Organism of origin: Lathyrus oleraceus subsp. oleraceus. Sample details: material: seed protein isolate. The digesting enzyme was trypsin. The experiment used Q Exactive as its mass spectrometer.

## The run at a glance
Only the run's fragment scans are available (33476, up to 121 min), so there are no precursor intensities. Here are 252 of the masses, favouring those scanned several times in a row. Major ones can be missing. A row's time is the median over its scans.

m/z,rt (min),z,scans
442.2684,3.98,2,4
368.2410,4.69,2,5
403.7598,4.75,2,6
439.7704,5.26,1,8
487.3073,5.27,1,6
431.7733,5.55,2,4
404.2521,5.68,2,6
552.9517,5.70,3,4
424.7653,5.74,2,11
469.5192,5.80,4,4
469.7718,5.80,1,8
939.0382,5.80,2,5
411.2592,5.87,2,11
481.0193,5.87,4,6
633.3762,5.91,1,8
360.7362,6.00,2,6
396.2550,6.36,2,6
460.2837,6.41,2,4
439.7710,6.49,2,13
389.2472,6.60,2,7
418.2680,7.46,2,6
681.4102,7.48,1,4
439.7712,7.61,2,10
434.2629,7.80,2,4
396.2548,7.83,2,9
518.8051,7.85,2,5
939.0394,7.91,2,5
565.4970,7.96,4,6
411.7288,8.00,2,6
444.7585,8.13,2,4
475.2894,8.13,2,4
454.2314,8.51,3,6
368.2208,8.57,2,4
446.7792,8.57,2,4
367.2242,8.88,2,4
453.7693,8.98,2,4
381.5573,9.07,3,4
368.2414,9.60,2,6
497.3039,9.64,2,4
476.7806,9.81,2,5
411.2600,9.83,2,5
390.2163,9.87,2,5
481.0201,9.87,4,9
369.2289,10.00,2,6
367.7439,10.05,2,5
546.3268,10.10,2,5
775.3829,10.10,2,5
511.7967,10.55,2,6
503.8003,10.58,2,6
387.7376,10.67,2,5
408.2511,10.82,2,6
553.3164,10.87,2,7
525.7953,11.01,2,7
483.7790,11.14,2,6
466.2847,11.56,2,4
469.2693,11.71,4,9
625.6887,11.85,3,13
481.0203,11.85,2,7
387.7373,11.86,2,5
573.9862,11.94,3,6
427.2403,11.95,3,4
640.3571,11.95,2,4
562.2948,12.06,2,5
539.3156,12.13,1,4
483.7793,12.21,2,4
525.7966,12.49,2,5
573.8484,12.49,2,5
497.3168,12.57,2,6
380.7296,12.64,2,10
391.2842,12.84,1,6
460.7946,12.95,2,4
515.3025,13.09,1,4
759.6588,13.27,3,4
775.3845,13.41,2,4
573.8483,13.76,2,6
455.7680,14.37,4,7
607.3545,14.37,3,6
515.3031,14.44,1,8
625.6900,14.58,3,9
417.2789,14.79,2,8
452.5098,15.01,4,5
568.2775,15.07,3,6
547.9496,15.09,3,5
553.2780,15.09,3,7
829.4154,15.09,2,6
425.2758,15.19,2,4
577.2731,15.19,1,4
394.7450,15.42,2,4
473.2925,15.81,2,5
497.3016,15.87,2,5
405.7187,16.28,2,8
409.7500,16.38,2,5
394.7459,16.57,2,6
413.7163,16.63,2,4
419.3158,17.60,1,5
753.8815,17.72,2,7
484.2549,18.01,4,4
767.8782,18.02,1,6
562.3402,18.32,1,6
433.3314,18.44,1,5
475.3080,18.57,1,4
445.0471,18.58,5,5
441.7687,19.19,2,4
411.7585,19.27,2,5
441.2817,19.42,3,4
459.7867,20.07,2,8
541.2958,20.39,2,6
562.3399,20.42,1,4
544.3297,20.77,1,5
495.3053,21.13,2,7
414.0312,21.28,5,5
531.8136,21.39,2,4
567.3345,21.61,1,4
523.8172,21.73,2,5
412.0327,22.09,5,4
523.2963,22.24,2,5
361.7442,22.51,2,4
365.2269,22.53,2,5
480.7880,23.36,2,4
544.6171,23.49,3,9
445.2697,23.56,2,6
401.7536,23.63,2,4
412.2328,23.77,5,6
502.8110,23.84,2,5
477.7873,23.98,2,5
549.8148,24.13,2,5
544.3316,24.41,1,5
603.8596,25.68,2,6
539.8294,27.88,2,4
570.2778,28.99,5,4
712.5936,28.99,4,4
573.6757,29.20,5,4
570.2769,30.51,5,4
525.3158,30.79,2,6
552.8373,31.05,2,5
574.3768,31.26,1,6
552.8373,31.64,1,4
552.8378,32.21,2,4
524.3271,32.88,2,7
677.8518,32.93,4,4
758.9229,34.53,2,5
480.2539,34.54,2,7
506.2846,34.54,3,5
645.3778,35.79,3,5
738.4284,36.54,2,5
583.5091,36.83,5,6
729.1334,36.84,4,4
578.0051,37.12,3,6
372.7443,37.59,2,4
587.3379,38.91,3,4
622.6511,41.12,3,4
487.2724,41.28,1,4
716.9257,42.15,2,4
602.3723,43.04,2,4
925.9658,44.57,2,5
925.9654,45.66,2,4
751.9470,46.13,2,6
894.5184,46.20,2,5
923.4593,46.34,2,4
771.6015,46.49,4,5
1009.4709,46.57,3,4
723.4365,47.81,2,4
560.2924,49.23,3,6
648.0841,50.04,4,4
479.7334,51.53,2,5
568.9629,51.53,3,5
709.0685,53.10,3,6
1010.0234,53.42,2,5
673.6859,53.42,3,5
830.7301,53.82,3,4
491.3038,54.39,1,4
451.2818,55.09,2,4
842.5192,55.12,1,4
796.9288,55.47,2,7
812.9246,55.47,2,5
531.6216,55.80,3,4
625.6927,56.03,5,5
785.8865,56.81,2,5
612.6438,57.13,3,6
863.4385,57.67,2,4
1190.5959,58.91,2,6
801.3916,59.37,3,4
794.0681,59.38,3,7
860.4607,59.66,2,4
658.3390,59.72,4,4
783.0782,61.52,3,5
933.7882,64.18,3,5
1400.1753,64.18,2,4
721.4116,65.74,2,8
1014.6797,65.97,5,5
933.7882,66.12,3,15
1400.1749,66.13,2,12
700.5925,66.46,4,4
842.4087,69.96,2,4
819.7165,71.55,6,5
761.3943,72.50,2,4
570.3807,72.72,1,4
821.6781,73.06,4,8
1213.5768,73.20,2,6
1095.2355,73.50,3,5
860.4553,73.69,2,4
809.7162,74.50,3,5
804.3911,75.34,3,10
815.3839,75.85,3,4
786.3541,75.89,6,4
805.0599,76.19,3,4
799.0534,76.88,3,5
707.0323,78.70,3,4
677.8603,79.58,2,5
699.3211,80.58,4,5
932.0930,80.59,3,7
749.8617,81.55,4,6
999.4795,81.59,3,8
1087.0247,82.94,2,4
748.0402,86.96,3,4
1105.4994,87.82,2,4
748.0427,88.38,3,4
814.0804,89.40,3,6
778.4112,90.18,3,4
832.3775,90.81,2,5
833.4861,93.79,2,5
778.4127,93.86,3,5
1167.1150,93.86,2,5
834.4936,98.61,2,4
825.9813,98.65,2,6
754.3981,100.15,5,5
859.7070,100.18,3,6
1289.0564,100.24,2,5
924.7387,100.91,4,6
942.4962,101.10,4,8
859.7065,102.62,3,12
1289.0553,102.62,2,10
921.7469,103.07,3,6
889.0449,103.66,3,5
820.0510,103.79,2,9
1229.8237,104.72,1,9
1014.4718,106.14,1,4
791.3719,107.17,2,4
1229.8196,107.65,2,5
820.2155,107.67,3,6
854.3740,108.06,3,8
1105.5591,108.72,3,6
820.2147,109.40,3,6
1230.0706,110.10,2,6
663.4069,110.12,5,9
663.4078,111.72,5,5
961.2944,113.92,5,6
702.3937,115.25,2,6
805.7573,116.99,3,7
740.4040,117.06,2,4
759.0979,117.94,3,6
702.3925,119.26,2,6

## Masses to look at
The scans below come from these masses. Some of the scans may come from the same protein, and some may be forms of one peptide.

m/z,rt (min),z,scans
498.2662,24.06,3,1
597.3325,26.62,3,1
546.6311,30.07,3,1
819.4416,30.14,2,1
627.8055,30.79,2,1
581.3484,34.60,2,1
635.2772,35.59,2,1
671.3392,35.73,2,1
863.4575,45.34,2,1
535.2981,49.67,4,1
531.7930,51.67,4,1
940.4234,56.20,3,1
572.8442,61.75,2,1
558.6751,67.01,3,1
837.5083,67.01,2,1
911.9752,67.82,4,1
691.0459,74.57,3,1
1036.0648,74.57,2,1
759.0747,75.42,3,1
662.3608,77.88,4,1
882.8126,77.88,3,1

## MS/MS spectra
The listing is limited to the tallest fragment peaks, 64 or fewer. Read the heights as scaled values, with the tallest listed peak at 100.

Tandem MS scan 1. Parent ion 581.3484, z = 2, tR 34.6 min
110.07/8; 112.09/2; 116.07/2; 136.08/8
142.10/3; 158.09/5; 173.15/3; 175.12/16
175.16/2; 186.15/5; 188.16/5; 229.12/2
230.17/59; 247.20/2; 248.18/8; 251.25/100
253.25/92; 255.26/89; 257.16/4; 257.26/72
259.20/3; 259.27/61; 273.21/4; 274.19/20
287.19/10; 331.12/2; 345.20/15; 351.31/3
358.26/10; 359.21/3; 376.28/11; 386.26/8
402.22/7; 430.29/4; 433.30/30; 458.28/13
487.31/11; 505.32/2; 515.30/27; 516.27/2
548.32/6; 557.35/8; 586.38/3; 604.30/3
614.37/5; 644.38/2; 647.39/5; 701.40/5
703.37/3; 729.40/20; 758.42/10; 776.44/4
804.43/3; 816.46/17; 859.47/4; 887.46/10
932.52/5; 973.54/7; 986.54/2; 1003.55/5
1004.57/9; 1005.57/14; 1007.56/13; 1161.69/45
Peptide call: [TMT6plex]-GVEVDGK[TMT6plex]
Conf.: secure
Fragment matches:
ion	m/z
y1	376.28
y2	433.30
y3	548.32
y4	647.39
y5	776.44
b1	287.19
b2	386.26
b3	515.30
b4	614.37
b5	729.40
y5-H2O	758.42
a1	259.20
a2	358.26
a3	487.31
a4	586.38
precursor	1161.69
tag ion	230.17
Another precursor seems to contribute: [TMT6plex]-DLVSGGEVR/2 at m/z 580.83, with y1 175.12, y2 274.19, b2 458.28, b3 557.35, y6 604.30, b4 644.38, b5 701.40, y7 703.37, y8 816.46, b7 887.46

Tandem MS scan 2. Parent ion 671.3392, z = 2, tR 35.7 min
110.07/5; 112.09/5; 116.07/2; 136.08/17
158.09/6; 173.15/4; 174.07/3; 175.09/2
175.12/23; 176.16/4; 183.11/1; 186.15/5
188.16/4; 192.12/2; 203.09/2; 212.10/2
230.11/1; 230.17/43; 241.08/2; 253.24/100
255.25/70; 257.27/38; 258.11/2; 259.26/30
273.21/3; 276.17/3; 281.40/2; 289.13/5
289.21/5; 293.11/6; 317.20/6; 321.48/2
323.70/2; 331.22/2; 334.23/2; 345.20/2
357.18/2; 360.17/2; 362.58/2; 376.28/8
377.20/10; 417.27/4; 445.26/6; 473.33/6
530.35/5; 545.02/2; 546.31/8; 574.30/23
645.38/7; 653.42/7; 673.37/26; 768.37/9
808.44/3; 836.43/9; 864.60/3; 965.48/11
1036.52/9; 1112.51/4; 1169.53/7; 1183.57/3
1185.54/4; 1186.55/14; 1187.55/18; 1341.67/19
Peptide call: [TMT6plex]-SQEVYEAMR
Conf.: secure
Fragment matches:
ion	m/z
y1	175.12
y3	377.20
y6	768.37
b1	317.20
b2	445.26
b3	574.30
b4	673.37
b5	836.43
b6	965.48
b7	1036.52
y1-NH3	158.09
y2-NH3	289.13
y3-NH3	360.17
a1	289.21
a2	417.27
a3	546.31
a4	645.38
a5	808.44
precursor	1341.67
int QEV	357.18
R-NH3 immonium	112.09
Y immonium	136.08
tag ion	230.17

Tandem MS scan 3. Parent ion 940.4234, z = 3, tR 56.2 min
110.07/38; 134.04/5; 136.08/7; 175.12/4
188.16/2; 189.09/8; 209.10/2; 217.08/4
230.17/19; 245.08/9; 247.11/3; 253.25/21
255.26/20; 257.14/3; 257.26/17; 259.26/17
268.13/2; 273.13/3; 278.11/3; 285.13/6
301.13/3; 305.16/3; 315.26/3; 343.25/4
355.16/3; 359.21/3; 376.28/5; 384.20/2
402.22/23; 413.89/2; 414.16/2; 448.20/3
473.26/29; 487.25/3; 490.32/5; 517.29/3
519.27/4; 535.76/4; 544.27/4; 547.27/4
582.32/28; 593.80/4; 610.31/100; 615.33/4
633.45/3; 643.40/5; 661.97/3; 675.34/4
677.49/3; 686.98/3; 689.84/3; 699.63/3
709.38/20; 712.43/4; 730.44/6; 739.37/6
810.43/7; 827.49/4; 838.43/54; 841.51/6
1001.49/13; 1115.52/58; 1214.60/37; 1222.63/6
Peptide call: [TMT6plex]-GDAHVEYNVYVFHYPSTSSSSED
Conf.: probable
Fragment matches:
ion	m/z
y1	134.04
b2	402.22
b3	473.26
b4	610.31
b5	709.38
b6	838.43
b7	1001.49
b8	1115.52
b9	1214.60
y2-H2O	245.08
a4	582.32
a6	810.43
int ST	189.09
int AH	209.10
int SE	217.08
int FH-CO	257.14
int HY-CO	273.13
int YN	278.11
int FH	285.13
int HY	301.13
int VFH	384.20
int FHY	448.20
int YVFH	547.27
H immonium	110.07
Y immonium	136.08
tag ion	230.17

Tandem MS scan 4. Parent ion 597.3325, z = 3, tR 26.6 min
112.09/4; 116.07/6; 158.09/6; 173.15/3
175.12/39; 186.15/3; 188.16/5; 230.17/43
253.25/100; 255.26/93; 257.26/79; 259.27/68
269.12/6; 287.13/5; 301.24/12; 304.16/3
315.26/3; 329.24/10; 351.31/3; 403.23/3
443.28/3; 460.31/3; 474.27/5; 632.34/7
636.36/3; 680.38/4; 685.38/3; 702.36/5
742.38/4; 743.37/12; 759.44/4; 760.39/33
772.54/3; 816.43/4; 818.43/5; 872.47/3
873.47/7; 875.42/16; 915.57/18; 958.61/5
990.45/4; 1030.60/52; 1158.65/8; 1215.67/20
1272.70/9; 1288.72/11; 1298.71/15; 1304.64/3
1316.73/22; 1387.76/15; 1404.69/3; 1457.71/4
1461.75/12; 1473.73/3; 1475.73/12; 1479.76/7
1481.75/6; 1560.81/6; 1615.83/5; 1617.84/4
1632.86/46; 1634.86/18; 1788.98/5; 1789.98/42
Peptide call: [TMT6plex]-VNK[TMT6plex]DDQGTAVER
Conf.: secure
Fragment matches:
ion	m/z
y1	175.12
y2	304.16
y3	403.23
y4	474.27
y6	632.34
y7	760.39
y8	875.42
y9	990.45
y11	1461.75
b1	329.24
b2	443.28
b4	915.57
b5	1030.60
b6	1158.65
b7	1215.67
b8	1316.73
b9	1387.76
y1-NH3	158.09
y2-NH3	287.13
y7-H2O	742.38
y7-NH3	743.37
b8-H2O	1298.71
b9-H2O++	685.38
a1	301.24
a3	772.54
a8	1288.72
precursor	1789.98
int NK[TMT6plex]DD	702.36
R-NH3 immonium	112.09
tag ion	230.17

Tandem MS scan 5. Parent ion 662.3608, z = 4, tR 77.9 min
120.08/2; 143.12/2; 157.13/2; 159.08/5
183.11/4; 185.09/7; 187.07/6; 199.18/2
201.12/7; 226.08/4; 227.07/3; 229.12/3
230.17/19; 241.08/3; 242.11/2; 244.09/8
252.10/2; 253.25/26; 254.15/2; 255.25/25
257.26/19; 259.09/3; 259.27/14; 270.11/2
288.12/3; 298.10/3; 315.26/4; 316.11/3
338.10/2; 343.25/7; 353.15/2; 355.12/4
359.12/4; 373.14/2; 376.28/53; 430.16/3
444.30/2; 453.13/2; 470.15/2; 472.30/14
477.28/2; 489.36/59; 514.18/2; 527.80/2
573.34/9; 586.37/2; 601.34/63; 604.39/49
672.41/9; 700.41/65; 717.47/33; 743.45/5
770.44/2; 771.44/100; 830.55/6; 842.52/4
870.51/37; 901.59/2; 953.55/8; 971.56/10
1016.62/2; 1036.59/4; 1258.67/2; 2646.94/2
Peptide call: [TMT6plex]-LEEVAVTTGEENEDAILDLK[TMT6plex]
Conf.: secure
Fragment matches:
ion	m/z
y1	376.28
y2	489.36
y3	604.39
y4	717.47
y5	830.55
y6	901.59
y7	1016.62
b1	343.25
b2	472.30
b3	601.34
b4	700.41
b5	771.44
b6	870.51
b7	971.56
b10	1258.67
y3-H2O	586.37
b7-H2O	953.55
a1	315.26
a2	444.30
a4	672.41
a5	743.45
a6	842.52
int TG	159.08
int VT-H2O	183.11
int GE	187.07
int VT	201.12
int EN-H2O	226.08
int EV	229.12
int EE-H2O	241.08
int EN	244.09
int EE	259.09
int TGE-H2O	270.11
int TGE	288.12
int GEE-H2O	298.10
int GEE	316.11
int EEN-H2O	355.12
int NED	359.12
int EEN	373.14
int GEEN	430.16
tag ion	230.17

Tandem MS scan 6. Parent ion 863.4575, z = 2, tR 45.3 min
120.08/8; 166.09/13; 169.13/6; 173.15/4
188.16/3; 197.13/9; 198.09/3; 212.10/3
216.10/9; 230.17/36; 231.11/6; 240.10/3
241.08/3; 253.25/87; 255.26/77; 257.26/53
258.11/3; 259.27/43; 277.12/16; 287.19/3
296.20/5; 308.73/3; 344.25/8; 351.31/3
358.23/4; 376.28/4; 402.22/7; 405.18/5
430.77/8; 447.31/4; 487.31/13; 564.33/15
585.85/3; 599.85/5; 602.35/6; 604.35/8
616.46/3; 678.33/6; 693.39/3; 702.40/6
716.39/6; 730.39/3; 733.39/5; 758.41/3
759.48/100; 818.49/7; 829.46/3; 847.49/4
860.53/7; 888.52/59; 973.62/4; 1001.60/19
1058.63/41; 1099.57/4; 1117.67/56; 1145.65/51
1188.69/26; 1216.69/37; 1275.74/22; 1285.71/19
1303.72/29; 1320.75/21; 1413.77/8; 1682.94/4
Peptide call: [TMT6plex]-GK[TMT6plex]DEIGSASQEF
Conf.: secure
Fragment matches:
ion	m/z
y1	166.09
b1	287.19
b3	759.48
b4	888.52
b5	1001.60
b6	1058.63
b7	1145.65
b8	1216.69
b9	1303.72
b10++	716.39
y2-H2O	277.12
y3-H2O	405.18
b7-H2O++	564.33
b8-H2O++	599.85
b9-H2O	1285.71
b10-H2O	1413.77
a2	616.46
a4	860.53
a7	1117.67
a8	1188.69
int SQ-H2O	198.09
int SQ	216.10
int QE-H2O	240.10
int QE	258.11
F immonium	120.08
tag ion	230.17

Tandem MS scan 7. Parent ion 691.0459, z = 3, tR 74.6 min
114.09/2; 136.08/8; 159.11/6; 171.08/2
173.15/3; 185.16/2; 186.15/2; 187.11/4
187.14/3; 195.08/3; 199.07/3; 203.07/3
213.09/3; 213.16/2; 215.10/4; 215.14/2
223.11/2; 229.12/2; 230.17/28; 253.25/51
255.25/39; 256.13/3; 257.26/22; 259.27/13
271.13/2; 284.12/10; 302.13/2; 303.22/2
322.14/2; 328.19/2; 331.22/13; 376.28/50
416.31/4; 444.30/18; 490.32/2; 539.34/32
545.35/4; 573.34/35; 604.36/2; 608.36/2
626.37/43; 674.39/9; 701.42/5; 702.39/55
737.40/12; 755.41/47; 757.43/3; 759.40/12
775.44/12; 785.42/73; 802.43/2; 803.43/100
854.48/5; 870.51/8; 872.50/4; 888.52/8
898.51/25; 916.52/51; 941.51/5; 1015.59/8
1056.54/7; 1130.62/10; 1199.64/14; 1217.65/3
Peptide call: [TMT6plex]-TIEETLVDSVESYK[TMT6plex]
Conf.: secure
Fragment matches:
ion	m/z
y1	376.28
y2	539.34
y3	626.37
y4	755.41
y5	854.48
y6	941.51
y7	1056.54
b1	331.22
b2	444.30
b3	573.34
b4	702.39
b5	803.43
b6	916.52
b7	1015.59
b8	1130.62
b9	1217.65
y3-H2O	608.36
y4-H2O	737.40
b5-H2O	785.42
b6-H2O	898.51
b9-H2O	1199.64
a1	303.22
a2	416.31
a3	545.35
a4	674.39
a5	775.44
a6	888.52
int SV-CO	159.11
int LV-CO	185.16
int SV	187.11
int TL-CO	187.14
int DS	203.07
int LV	213.16
int VD	215.10
int TL	215.14
int VE	229.12
int VDS-H2O	284.12
int VDS	302.13
int LVD	328.19
Y immonium	136.08
tag ion	230.17

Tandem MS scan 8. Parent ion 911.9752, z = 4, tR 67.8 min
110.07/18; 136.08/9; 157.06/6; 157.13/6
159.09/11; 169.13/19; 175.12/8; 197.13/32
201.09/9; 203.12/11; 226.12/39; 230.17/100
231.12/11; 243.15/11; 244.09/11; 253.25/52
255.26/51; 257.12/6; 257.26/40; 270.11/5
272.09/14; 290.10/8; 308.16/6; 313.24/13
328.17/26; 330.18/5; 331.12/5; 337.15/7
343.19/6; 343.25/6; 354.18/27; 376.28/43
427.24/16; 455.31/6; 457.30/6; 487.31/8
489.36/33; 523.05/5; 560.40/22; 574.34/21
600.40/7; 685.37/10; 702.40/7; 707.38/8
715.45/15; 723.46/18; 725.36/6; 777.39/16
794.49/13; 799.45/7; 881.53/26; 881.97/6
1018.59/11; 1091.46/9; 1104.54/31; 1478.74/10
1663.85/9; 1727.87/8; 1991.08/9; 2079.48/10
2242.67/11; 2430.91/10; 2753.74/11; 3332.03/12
Peptide call: [Acetyl]-ASSDQSEK[TMT6plex]PQQPVMVVAIDESEHSAYALK[TMT6plex]
Conf.: probable
Fragment matches:
ion	m/z
y1	376.28
y2	489.36
y3	560.40
y4	723.46
y5	794.49
y6	881.53
y7	1018.59
y11	1478.74
b2	201.09
b8	1104.54
b3-H2O	270.11
int SSD-H2O	272.09
int SSD	290.10
int PVM	328.17
int VMV	330.18
int SDQ	331.12
int PQQ	354.18
int PVMV	427.24
int SEK[TMT6plex]	574.34
int QSEK[TMT6plex]	702.40
H immonium	110.07
Y immonium	136.08
tag ion	230.17

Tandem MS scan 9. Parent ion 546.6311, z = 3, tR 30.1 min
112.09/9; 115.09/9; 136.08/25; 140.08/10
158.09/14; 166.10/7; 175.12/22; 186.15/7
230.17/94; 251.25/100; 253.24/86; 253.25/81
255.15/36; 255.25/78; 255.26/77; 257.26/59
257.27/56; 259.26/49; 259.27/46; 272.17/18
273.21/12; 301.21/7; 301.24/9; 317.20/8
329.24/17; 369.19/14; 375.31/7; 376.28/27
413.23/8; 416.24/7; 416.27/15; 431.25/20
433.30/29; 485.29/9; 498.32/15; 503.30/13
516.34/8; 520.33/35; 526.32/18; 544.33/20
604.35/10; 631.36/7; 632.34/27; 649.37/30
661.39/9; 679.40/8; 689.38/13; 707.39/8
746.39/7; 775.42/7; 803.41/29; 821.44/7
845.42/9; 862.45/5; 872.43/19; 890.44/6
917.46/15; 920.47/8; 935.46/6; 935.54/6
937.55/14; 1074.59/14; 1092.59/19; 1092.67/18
Peptide call: [TMT6plex]-VSSENGSVESGK[TMT6plex]
Conf.: secure
Fragment matches:
ion	m/z
y1	376.28
y2	433.30
y3	520.33
y4	649.37
b1	329.24
b2	416.27
b3	503.30
b4	632.34
b5	746.39
b6	803.41
b7	890.44
y4-H2O	631.36
b3-H2O	485.29
b7-H2O	872.43
a1	301.24
a4	604.35
a6	775.42
a7	862.45
tag ion	230.17

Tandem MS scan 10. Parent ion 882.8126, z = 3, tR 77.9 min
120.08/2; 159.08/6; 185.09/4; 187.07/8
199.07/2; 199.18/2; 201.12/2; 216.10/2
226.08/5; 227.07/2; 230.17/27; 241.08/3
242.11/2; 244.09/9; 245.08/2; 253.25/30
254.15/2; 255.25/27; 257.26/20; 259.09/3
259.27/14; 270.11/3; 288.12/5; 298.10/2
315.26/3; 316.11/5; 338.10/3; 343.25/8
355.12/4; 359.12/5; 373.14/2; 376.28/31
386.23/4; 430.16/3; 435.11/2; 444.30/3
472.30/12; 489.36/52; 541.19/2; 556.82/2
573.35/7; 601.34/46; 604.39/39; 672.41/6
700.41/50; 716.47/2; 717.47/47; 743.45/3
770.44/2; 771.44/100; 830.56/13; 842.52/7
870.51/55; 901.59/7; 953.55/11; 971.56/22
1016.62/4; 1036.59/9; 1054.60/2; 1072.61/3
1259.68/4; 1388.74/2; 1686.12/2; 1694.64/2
Same neutral mass as scan 5, in a different charge state and at about the same time. Shared peaks include that scan's b7, y1, y2, y3, y4, y5, y6 and y7.
Peptide call: [TMT6plex]-LEEVAVTTGEENEDAILDLK[TMT6plex]
Conf.: secure
Fragment matches:
ion	m/z
y1	376.28
y2	489.36
y3	604.39
y4	717.47
y5	830.56
y6	901.59
y7	1016.62
y10	1388.74
b1	343.25
b2	472.30
b3	601.34
b4	700.41
b5	771.44
b6	870.51
b7	971.56
b8	1072.61
b7-H2O	953.55
b8-H2O	1054.60
a1	315.26
a2	444.30
a4	672.41
a5	743.45
a6	842.52
int TG	159.08
int GE	187.07
int VT	201.12
int EN-CO	216.10
int EN-H2O	226.08
int ED-H2O	227.07
int EE-H2O	241.08
int EN	244.09
int ED	245.08
int EE	259.09
int TGE-H2O	270.11
int TGE	288.12
int GEE-H2O	298.10
int GEE	316.11
int EEN-H2O	355.12
int NED	359.12
int EEN	373.14
int GEEN	430.16
tag ion	230.17

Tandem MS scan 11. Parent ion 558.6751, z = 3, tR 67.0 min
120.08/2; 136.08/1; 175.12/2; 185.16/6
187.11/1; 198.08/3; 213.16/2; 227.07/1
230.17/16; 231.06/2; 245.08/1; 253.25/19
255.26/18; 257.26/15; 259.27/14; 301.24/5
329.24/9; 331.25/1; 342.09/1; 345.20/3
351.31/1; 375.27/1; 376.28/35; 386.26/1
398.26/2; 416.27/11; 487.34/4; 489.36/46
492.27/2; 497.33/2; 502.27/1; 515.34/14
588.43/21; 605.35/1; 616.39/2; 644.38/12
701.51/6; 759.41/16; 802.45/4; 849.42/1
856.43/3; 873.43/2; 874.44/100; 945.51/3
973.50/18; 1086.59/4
Peptide call: [TMT6plex]-VSVEDDVLVIK[TMT6plex]
Conf.: secure
Fragment matches:
ion	m/z
y1	376.28
y2	489.36
y3	588.43
y4	701.51
b1	329.24
b2	416.27
b3	515.34
b4	644.38
b5	759.41
b6	874.44
b7	973.50
b8	1086.59
b2-H2O	398.26
b3-H2O	497.33
b6-H2O	856.43
a1	301.24
a3	487.34
a4	616.39
a7	945.51
int VL-CO	185.16
int SV	187.11
int VL	213.16
int ED-H2O	227.07
int DD	231.06
int ED	245.08
tag ion	230.17

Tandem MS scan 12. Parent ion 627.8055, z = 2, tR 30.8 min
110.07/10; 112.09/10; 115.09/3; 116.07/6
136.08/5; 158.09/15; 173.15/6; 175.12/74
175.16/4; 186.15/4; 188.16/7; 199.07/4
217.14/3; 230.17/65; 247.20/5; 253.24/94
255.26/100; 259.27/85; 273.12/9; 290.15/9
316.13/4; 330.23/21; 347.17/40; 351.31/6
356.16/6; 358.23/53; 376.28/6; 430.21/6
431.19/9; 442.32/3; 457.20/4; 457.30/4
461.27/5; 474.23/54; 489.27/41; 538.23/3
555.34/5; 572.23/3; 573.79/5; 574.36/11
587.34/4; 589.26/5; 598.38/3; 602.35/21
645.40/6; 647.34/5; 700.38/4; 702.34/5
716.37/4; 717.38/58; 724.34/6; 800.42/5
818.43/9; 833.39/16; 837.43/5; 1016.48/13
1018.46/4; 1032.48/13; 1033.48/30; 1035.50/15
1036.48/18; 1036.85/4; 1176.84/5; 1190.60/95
Peptide call: [TMT6plex]-QMLDTM[Oxidation]DR
Conf.: secure
Fragment matches:
ion	m/z
y1	175.12
y2	290.15
y4	538.23
b1	358.23
b2	489.27
b3	602.35
b4	717.38
b5	818.43
y1-NH3	158.09
y2-NH3	273.12
y4-CH4SO	474.23
y5-CH4SO	589.26
y6-CH4SO	702.34
y7-CH4SO	833.39
b5-H2O	800.42
a1	330.23
a2	461.27
a3	574.36
R-NH3 immonium	112.09
tag ion	230.17

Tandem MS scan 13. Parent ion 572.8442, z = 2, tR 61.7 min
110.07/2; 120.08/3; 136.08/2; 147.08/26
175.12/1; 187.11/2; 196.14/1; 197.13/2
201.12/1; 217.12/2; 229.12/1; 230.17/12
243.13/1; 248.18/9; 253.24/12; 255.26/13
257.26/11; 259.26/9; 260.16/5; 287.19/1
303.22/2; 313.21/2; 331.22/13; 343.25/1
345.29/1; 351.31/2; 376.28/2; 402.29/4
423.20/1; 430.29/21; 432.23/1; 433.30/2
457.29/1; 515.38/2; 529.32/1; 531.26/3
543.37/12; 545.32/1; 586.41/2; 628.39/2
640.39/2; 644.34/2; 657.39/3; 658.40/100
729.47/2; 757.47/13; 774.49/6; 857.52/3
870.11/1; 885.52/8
Peptide call: [TMT6plex]-TVIDVQIQ
Conf.: secure
Fragment matches:
ion	m/z
y1	147.08
y2	260.16
b1	331.22
b2	430.29
b3	543.37
b4	658.40
b5	757.47
b6	885.52
y2-NH3	243.13
b4-H2O	640.39
a1	303.22
a2	402.29
a3	515.38
a5	729.47
a6	857.52
int ID-CO	201.12
int ID	229.12
tag ion	230.17

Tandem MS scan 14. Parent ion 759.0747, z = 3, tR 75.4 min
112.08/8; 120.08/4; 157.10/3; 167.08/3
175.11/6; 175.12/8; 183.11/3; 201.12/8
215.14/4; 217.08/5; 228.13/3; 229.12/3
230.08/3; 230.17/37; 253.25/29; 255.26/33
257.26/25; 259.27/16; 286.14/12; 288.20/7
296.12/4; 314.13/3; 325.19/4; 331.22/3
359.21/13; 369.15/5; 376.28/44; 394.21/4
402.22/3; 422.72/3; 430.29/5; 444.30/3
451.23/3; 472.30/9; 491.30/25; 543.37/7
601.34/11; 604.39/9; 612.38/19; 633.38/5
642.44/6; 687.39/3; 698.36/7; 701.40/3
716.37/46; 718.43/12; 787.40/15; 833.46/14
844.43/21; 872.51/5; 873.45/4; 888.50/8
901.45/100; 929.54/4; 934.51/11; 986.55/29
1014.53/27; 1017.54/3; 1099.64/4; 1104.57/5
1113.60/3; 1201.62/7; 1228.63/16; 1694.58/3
Peptide call: [TMT6plex]-ELEDAGGLVDLTDNLDK[TMT6plex]
Conf.: secure
Fragment matches:
ion	m/z
y1	376.28
y2	491.30
y3	604.39
y4	718.43
y5	833.46
y6	934.51
b1	359.21
b2	472.30
b3	601.34
b4	716.37
b5	787.40
b6	844.43
b7	901.45
b8	1014.53
b9	1113.60
b10	1228.63
y4-NH3	701.40
b4-H2O	698.36
a1	331.22
a2	444.30
int DL-CO	201.12
int LT	215.14
int TD	217.08
int NL	228.13
int DL	229.12
int DN	230.08
tag ion	230.17

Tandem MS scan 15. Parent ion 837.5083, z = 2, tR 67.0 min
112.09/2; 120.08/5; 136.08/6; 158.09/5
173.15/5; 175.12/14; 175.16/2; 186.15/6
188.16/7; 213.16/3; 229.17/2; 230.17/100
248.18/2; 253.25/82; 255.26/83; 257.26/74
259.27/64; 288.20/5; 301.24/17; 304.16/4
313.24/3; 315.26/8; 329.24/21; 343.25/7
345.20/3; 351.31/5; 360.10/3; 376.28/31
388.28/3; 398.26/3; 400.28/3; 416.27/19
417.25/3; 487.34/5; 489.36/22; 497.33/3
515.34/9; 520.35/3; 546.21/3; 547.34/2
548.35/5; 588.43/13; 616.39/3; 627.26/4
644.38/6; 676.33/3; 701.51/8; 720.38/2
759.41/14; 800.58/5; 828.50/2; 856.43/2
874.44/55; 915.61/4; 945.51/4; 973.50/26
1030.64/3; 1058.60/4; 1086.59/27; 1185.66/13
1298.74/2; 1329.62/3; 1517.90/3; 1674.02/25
Same neutral mass as scan 11, at another charge and at about the same time. Shared peaks include scan 11's b5, b6, b7, b8, y1, y2, y3 and y4.
Peptide call: [TMT6plex]-VSVEDDVLVIK[TMT6plex]
Conf.: secure
Fragment matches:
ion	m/z
y1	376.28
y2	489.36
y3	588.43
y4	701.51
y5	800.58
y6	915.61
y7	1030.64
b1	329.24
b2	416.27
b3	515.34
b4	644.38
b5	759.41
b6	874.44
b7	973.50
b8	1086.59
b9	1185.66
b10	1298.74
b2-H2O	398.26
b3-H2O	497.33
b6-H2O	856.43
a1	301.24
a2	388.28
a3	487.34
a4	616.39
a7	945.51
a8	1058.60
precursor-H2O++	828.50
precursor	1674.02
int EDD	360.10
tag ion	230.17

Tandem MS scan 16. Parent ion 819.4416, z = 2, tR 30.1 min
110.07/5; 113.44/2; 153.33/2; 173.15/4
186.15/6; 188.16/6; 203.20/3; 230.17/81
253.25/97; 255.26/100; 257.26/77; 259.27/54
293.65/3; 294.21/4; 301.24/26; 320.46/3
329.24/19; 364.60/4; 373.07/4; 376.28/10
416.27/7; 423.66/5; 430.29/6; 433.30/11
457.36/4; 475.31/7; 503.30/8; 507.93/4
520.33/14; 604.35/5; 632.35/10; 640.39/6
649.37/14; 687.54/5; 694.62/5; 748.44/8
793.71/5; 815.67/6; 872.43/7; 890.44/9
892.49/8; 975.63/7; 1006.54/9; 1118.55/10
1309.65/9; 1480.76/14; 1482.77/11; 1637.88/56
Same neutral mass as scan 9, in a different charge state and at about the same time. The peaks in common include that scan's b2, b3, b4, b7, y1, y2, y3 and y4.
Peptide call: [TMT6plex]-VSSENGSVESGK[TMT6plex]
Conf.: secure
Fragment matches:
ion	m/z
y1	376.28
y2	433.30
y3	520.33
y4	649.37
y5	748.44
y7	892.49
y8	1006.54
y11	1309.65
b1	329.24
b2	416.27
b3	503.30
b4	632.35
b7	890.44
b9	1118.55
b7-H2O	872.43
a1	301.24
a3	475.31
a4	604.35
precursor	1637.88
tag ion	230.17

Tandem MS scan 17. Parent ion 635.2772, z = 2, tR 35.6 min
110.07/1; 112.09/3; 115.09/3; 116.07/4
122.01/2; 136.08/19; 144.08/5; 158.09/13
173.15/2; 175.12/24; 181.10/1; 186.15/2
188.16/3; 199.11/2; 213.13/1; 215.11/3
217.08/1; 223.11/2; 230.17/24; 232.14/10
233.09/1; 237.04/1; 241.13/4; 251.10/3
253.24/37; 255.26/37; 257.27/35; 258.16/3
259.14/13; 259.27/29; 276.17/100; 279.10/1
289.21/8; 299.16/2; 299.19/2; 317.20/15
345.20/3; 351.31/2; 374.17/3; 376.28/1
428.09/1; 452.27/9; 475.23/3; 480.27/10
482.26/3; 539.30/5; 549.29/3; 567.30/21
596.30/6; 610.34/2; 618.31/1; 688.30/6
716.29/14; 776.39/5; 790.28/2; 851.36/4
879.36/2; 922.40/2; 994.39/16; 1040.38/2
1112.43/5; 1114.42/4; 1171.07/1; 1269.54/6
Peptide call: [+229.1629]-SYSC[+45.9877]YDTR
Conf.: probable
Fragment matches:
ion	m/z
y1	175.12
y2	276.17
y6	790.28
b1	317.20
b2	480.27
b3	567.30
b4	716.29
b5	879.36
b6	994.39
y1-NH3	158.09
y2-H2O	258.16
y2-NH3	259.14
y3-NH3	374.17
b3-H2O	549.29
a1	289.21
a2	452.27
a3	539.30
a4	688.30
a5	851.36
precursor	1269.54
int DT	217.08
int YS-CO	223.11
int YS-H2O	233.09
int SC[+45.9877]	237.04
int YS	251.10
int YD	279.10
int C[+45.9877]YD	428.09
R-NH3 immonium	112.09
Y immonium	136.08
tag ion	230.17

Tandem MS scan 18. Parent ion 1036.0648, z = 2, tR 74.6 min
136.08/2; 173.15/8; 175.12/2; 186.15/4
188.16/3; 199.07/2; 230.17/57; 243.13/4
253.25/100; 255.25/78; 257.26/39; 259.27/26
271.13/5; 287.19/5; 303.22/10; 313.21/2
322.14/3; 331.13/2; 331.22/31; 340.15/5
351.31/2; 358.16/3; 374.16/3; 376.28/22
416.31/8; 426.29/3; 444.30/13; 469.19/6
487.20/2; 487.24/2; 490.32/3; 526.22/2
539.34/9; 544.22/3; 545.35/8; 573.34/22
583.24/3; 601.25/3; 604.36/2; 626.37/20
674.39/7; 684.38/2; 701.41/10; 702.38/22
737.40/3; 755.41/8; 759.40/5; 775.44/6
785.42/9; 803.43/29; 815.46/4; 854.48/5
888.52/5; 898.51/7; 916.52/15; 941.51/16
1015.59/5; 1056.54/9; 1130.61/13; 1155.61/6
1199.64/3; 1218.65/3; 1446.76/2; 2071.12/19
The same neutral mass as scan 7, in a different charge state and at about the same time. Recurring here: that scan's b8, y1, y2, y3, y4, y5, y6 and y7.
Peptide call: [TMT6plex]-TIEETLVDSVESYK[TMT6plex]
Conf.: secure
Fragment matches:
ion	m/z
y1	376.28
y2	539.34
y3	626.37
y4	755.41
y5	854.48
y6	941.51
y7	1056.54
y8	1155.61
b1	331.22
b2	444.30
b3	573.34
b4	702.38
b5	803.43
b6	916.52
b7	1015.59
b8	1130.61
y4-H2O	737.40
b2-H2O	426.29
b5-H2O	785.42
b6-H2O	898.51
b9-H2O	1199.64
a1	303.22
a2	416.31
a3	545.35
a4	674.39
a5	775.44
a6	888.52
precursor	2071.12
int IE	243.13
Y immonium	136.08
tag ion	230.17

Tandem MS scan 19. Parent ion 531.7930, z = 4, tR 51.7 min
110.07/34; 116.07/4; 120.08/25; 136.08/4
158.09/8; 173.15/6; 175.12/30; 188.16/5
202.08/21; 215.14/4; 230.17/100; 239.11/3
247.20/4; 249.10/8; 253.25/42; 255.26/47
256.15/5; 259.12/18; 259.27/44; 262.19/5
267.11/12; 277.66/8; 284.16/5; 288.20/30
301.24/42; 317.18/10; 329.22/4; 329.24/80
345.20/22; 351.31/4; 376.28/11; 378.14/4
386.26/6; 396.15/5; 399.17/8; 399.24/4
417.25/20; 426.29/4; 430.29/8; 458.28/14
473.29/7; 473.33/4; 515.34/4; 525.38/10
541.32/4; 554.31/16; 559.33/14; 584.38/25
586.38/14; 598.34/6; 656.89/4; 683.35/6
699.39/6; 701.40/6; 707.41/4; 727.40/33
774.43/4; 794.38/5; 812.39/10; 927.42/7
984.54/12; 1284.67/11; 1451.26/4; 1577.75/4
Peptide call: [TMT6plex]-VPWDIK[TMT6plex]DEEHEIR
Conf.: secure
Fragment matches:
ion	m/z
y1	175.12
y2	288.20
y3	417.25
y4	554.31
y4++	277.66
y5	683.35
y6	812.39
y7	927.42
y8	1284.67
y9++	699.39
b1	329.24
b2	426.29
b4	727.40
b7++	656.89
y1-NH3	158.09
y3-H2O	399.24
y6-H2O	794.38
a1	301.24
a3	584.38
int EH-CO	239.11
int EH-H2O	249.10
int EH	267.11
int EEH-H2O	378.14
int EEH	396.15
int PWD	399.17
int K[TMT6plex]D	473.29
int DIK[TMT6plex]	586.38
int DIK[TMT6plex]D	701.40
int PWDIK[TMT6plex]D	984.54
H immonium	110.07
tag ion	230.17

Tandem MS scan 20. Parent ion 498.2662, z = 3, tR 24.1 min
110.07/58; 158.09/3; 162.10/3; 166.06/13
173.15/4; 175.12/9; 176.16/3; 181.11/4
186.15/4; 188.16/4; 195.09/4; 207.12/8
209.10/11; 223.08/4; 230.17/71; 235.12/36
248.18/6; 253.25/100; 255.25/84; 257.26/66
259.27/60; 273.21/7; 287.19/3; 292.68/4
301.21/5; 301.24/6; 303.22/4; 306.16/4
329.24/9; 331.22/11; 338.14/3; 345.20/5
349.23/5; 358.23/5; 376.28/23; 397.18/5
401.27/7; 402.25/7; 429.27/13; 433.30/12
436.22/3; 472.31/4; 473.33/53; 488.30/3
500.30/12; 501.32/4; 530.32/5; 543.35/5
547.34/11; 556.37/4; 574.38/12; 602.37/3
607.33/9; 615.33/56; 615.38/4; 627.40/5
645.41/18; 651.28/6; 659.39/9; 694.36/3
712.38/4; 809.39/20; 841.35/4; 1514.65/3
Peptide call: [TMT6plex]-VYDSDHNGK[TMT6plex]
Conf.: probable
Fragment matches:
ion	m/z
y1	376.28
y2	433.30
y3	547.34
b1	329.24
b3	607.33
b4	694.36
b5	809.39
y3-NH3	530.32
a1	301.24
H immonium	110.07
tag ion	230.17

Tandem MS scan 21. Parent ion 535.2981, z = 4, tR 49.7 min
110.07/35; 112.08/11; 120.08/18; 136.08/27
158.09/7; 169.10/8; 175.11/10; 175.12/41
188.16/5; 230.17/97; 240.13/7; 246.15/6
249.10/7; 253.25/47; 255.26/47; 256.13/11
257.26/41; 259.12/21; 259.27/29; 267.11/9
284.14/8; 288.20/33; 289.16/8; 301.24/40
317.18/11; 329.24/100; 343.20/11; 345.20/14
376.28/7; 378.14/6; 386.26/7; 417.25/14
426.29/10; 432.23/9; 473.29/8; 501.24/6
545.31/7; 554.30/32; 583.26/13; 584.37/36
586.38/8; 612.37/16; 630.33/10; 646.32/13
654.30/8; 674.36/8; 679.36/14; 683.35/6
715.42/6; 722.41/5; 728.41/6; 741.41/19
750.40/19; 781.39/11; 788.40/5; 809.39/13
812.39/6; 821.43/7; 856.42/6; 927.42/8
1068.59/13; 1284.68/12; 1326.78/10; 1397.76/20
Peptide call: [TMT6plex]-VPWEIK[TMT6plex]DEEHEIR
Conf.: secure
Fragment matches:
ion	m/z
y1	175.12
y2	288.20
y3	417.25
y4	554.30
y5	683.35
y6	812.39
y7	927.42
y8	1284.68
y9	1397.76
b1	329.24
b2	426.29
b3	612.37
b4	741.41
b7	1326.78
b8++	728.41
y1-NH3	158.09
a1	301.24
a3	584.37
int EH-H2O	249.10
int EH	267.11
int PW	284.14
int K[TMT6plex]D	473.29
int IK[TMT6plex]D	586.38
int EIK[TMT6plex]D	715.42
H immonium	110.07
tag ion	230.17

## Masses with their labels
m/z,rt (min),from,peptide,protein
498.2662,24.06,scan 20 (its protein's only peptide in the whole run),[TMT6plex]-VYDSDHNGK[TMT6plex],EF-hand domain-containing protein (A0A9D5AP87) (rests on one peptide)
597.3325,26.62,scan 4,[TMT6plex]-VNK[TMT6plex]DDQGTAVER,HSP21
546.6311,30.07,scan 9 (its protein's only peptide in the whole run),[TMT6plex]-VSSENGSVESGK[TMT6plex],Aspartyl aminopeptidase (A0A9D4WUR9) (rests on one peptide)
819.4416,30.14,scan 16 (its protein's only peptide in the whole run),[TMT6plex]-VSSENGSVESGK[TMT6plex],Aspartyl aminopeptidase (A0A9D4WUR9) (rests on one peptide)
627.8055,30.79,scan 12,[TMT6plex]-QMLDTM[Oxidation]DR,HSP21
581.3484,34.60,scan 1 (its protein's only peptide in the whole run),[TMT6plex]-GVEVDGK[TMT6plex],dihydrolipoyl dehydrogenase (A0A9D4X8H0) (rests on one peptide)
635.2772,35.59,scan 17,[+229.1629]-SYSC[+45.9877]YDTR,HSP21
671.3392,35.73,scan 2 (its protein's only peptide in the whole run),[TMT6plex]-SQEVYEAMR,Eukaryotic translation initiation factor 3 subunit C (A0A9D5BS69) (rests on one peptide)
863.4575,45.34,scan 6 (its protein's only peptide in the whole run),[TMT6plex]-GK[TMT6plex]DEIGSASQEF,Histone H2A (A0A9D4XPC4) (rests on one peptide)
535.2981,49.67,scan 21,[TMT6plex]-VPWEIK[TMT6plex]DEEHEIR,HSP21
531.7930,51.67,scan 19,[TMT6plex]-VPWDIK[TMT6plex]DEEHEIR,a variant or close relative of HSP21
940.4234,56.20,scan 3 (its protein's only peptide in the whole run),[TMT6plex]-GDAHVEYNVYVFHYPSTSSSSED,Dirigent protein (A0A9D4XSX2) (rests on one peptide)
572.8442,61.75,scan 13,[TMT6plex]-TVIDVQIQ,HSP21
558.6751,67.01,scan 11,[TMT6plex]-VSVEDDVLVIK[TMT6plex],HSP21
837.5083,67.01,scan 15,[TMT6plex]-VSVEDDVLVIK[TMT6plex],HSP21
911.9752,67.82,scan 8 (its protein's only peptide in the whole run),[Acetyl]-ASSDQSEK[TMT6plex]PQQPVMVVAIDESEHSAYALK[TMT6plex],UspA domain-containing protein (A0A9D4WBX2) (rests on one peptide)
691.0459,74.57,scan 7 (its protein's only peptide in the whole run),[TMT6plex]-TIEETLVDSVESYK[TMT6plex],NAD-dependent epimerase/dehydratase domain-containing protein (A0A9D4VZ76) (rests on one peptide)
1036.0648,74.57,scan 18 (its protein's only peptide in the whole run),[TMT6plex]-TIEETLVDSVESYK[TMT6plex],NAD-dependent epimerase/dehydratase domain-containing protein (A0A9D4VZ76) (rests on one peptide)
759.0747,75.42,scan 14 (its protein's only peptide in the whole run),[TMT6plex]-ELEDAGGLVDLTDNLDK[TMT6plex],Plastid-lipid-associated protein 6 (A0A9D5A532) (rests on one peptide)
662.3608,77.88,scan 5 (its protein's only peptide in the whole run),[TMT6plex]-LEEVAVTTGEENEDAILDLK[TMT6plex],Ran-binding protein 1 c (A0A9D4WEG6) (rests on one peptide)
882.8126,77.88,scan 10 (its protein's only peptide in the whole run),[TMT6plex]-LEEVAVTTGEENEDAILDLK[TMT6plex],Ran-binding protein 1 c (A0A9D4WEG6) (rests on one peptide)

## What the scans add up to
- Scans 4, 11, 12, 13, 15, 17, 19 and 21: 7 peptides of Small heat shock protein, chloroplastic (HSP21, P09886) or of its close relatives.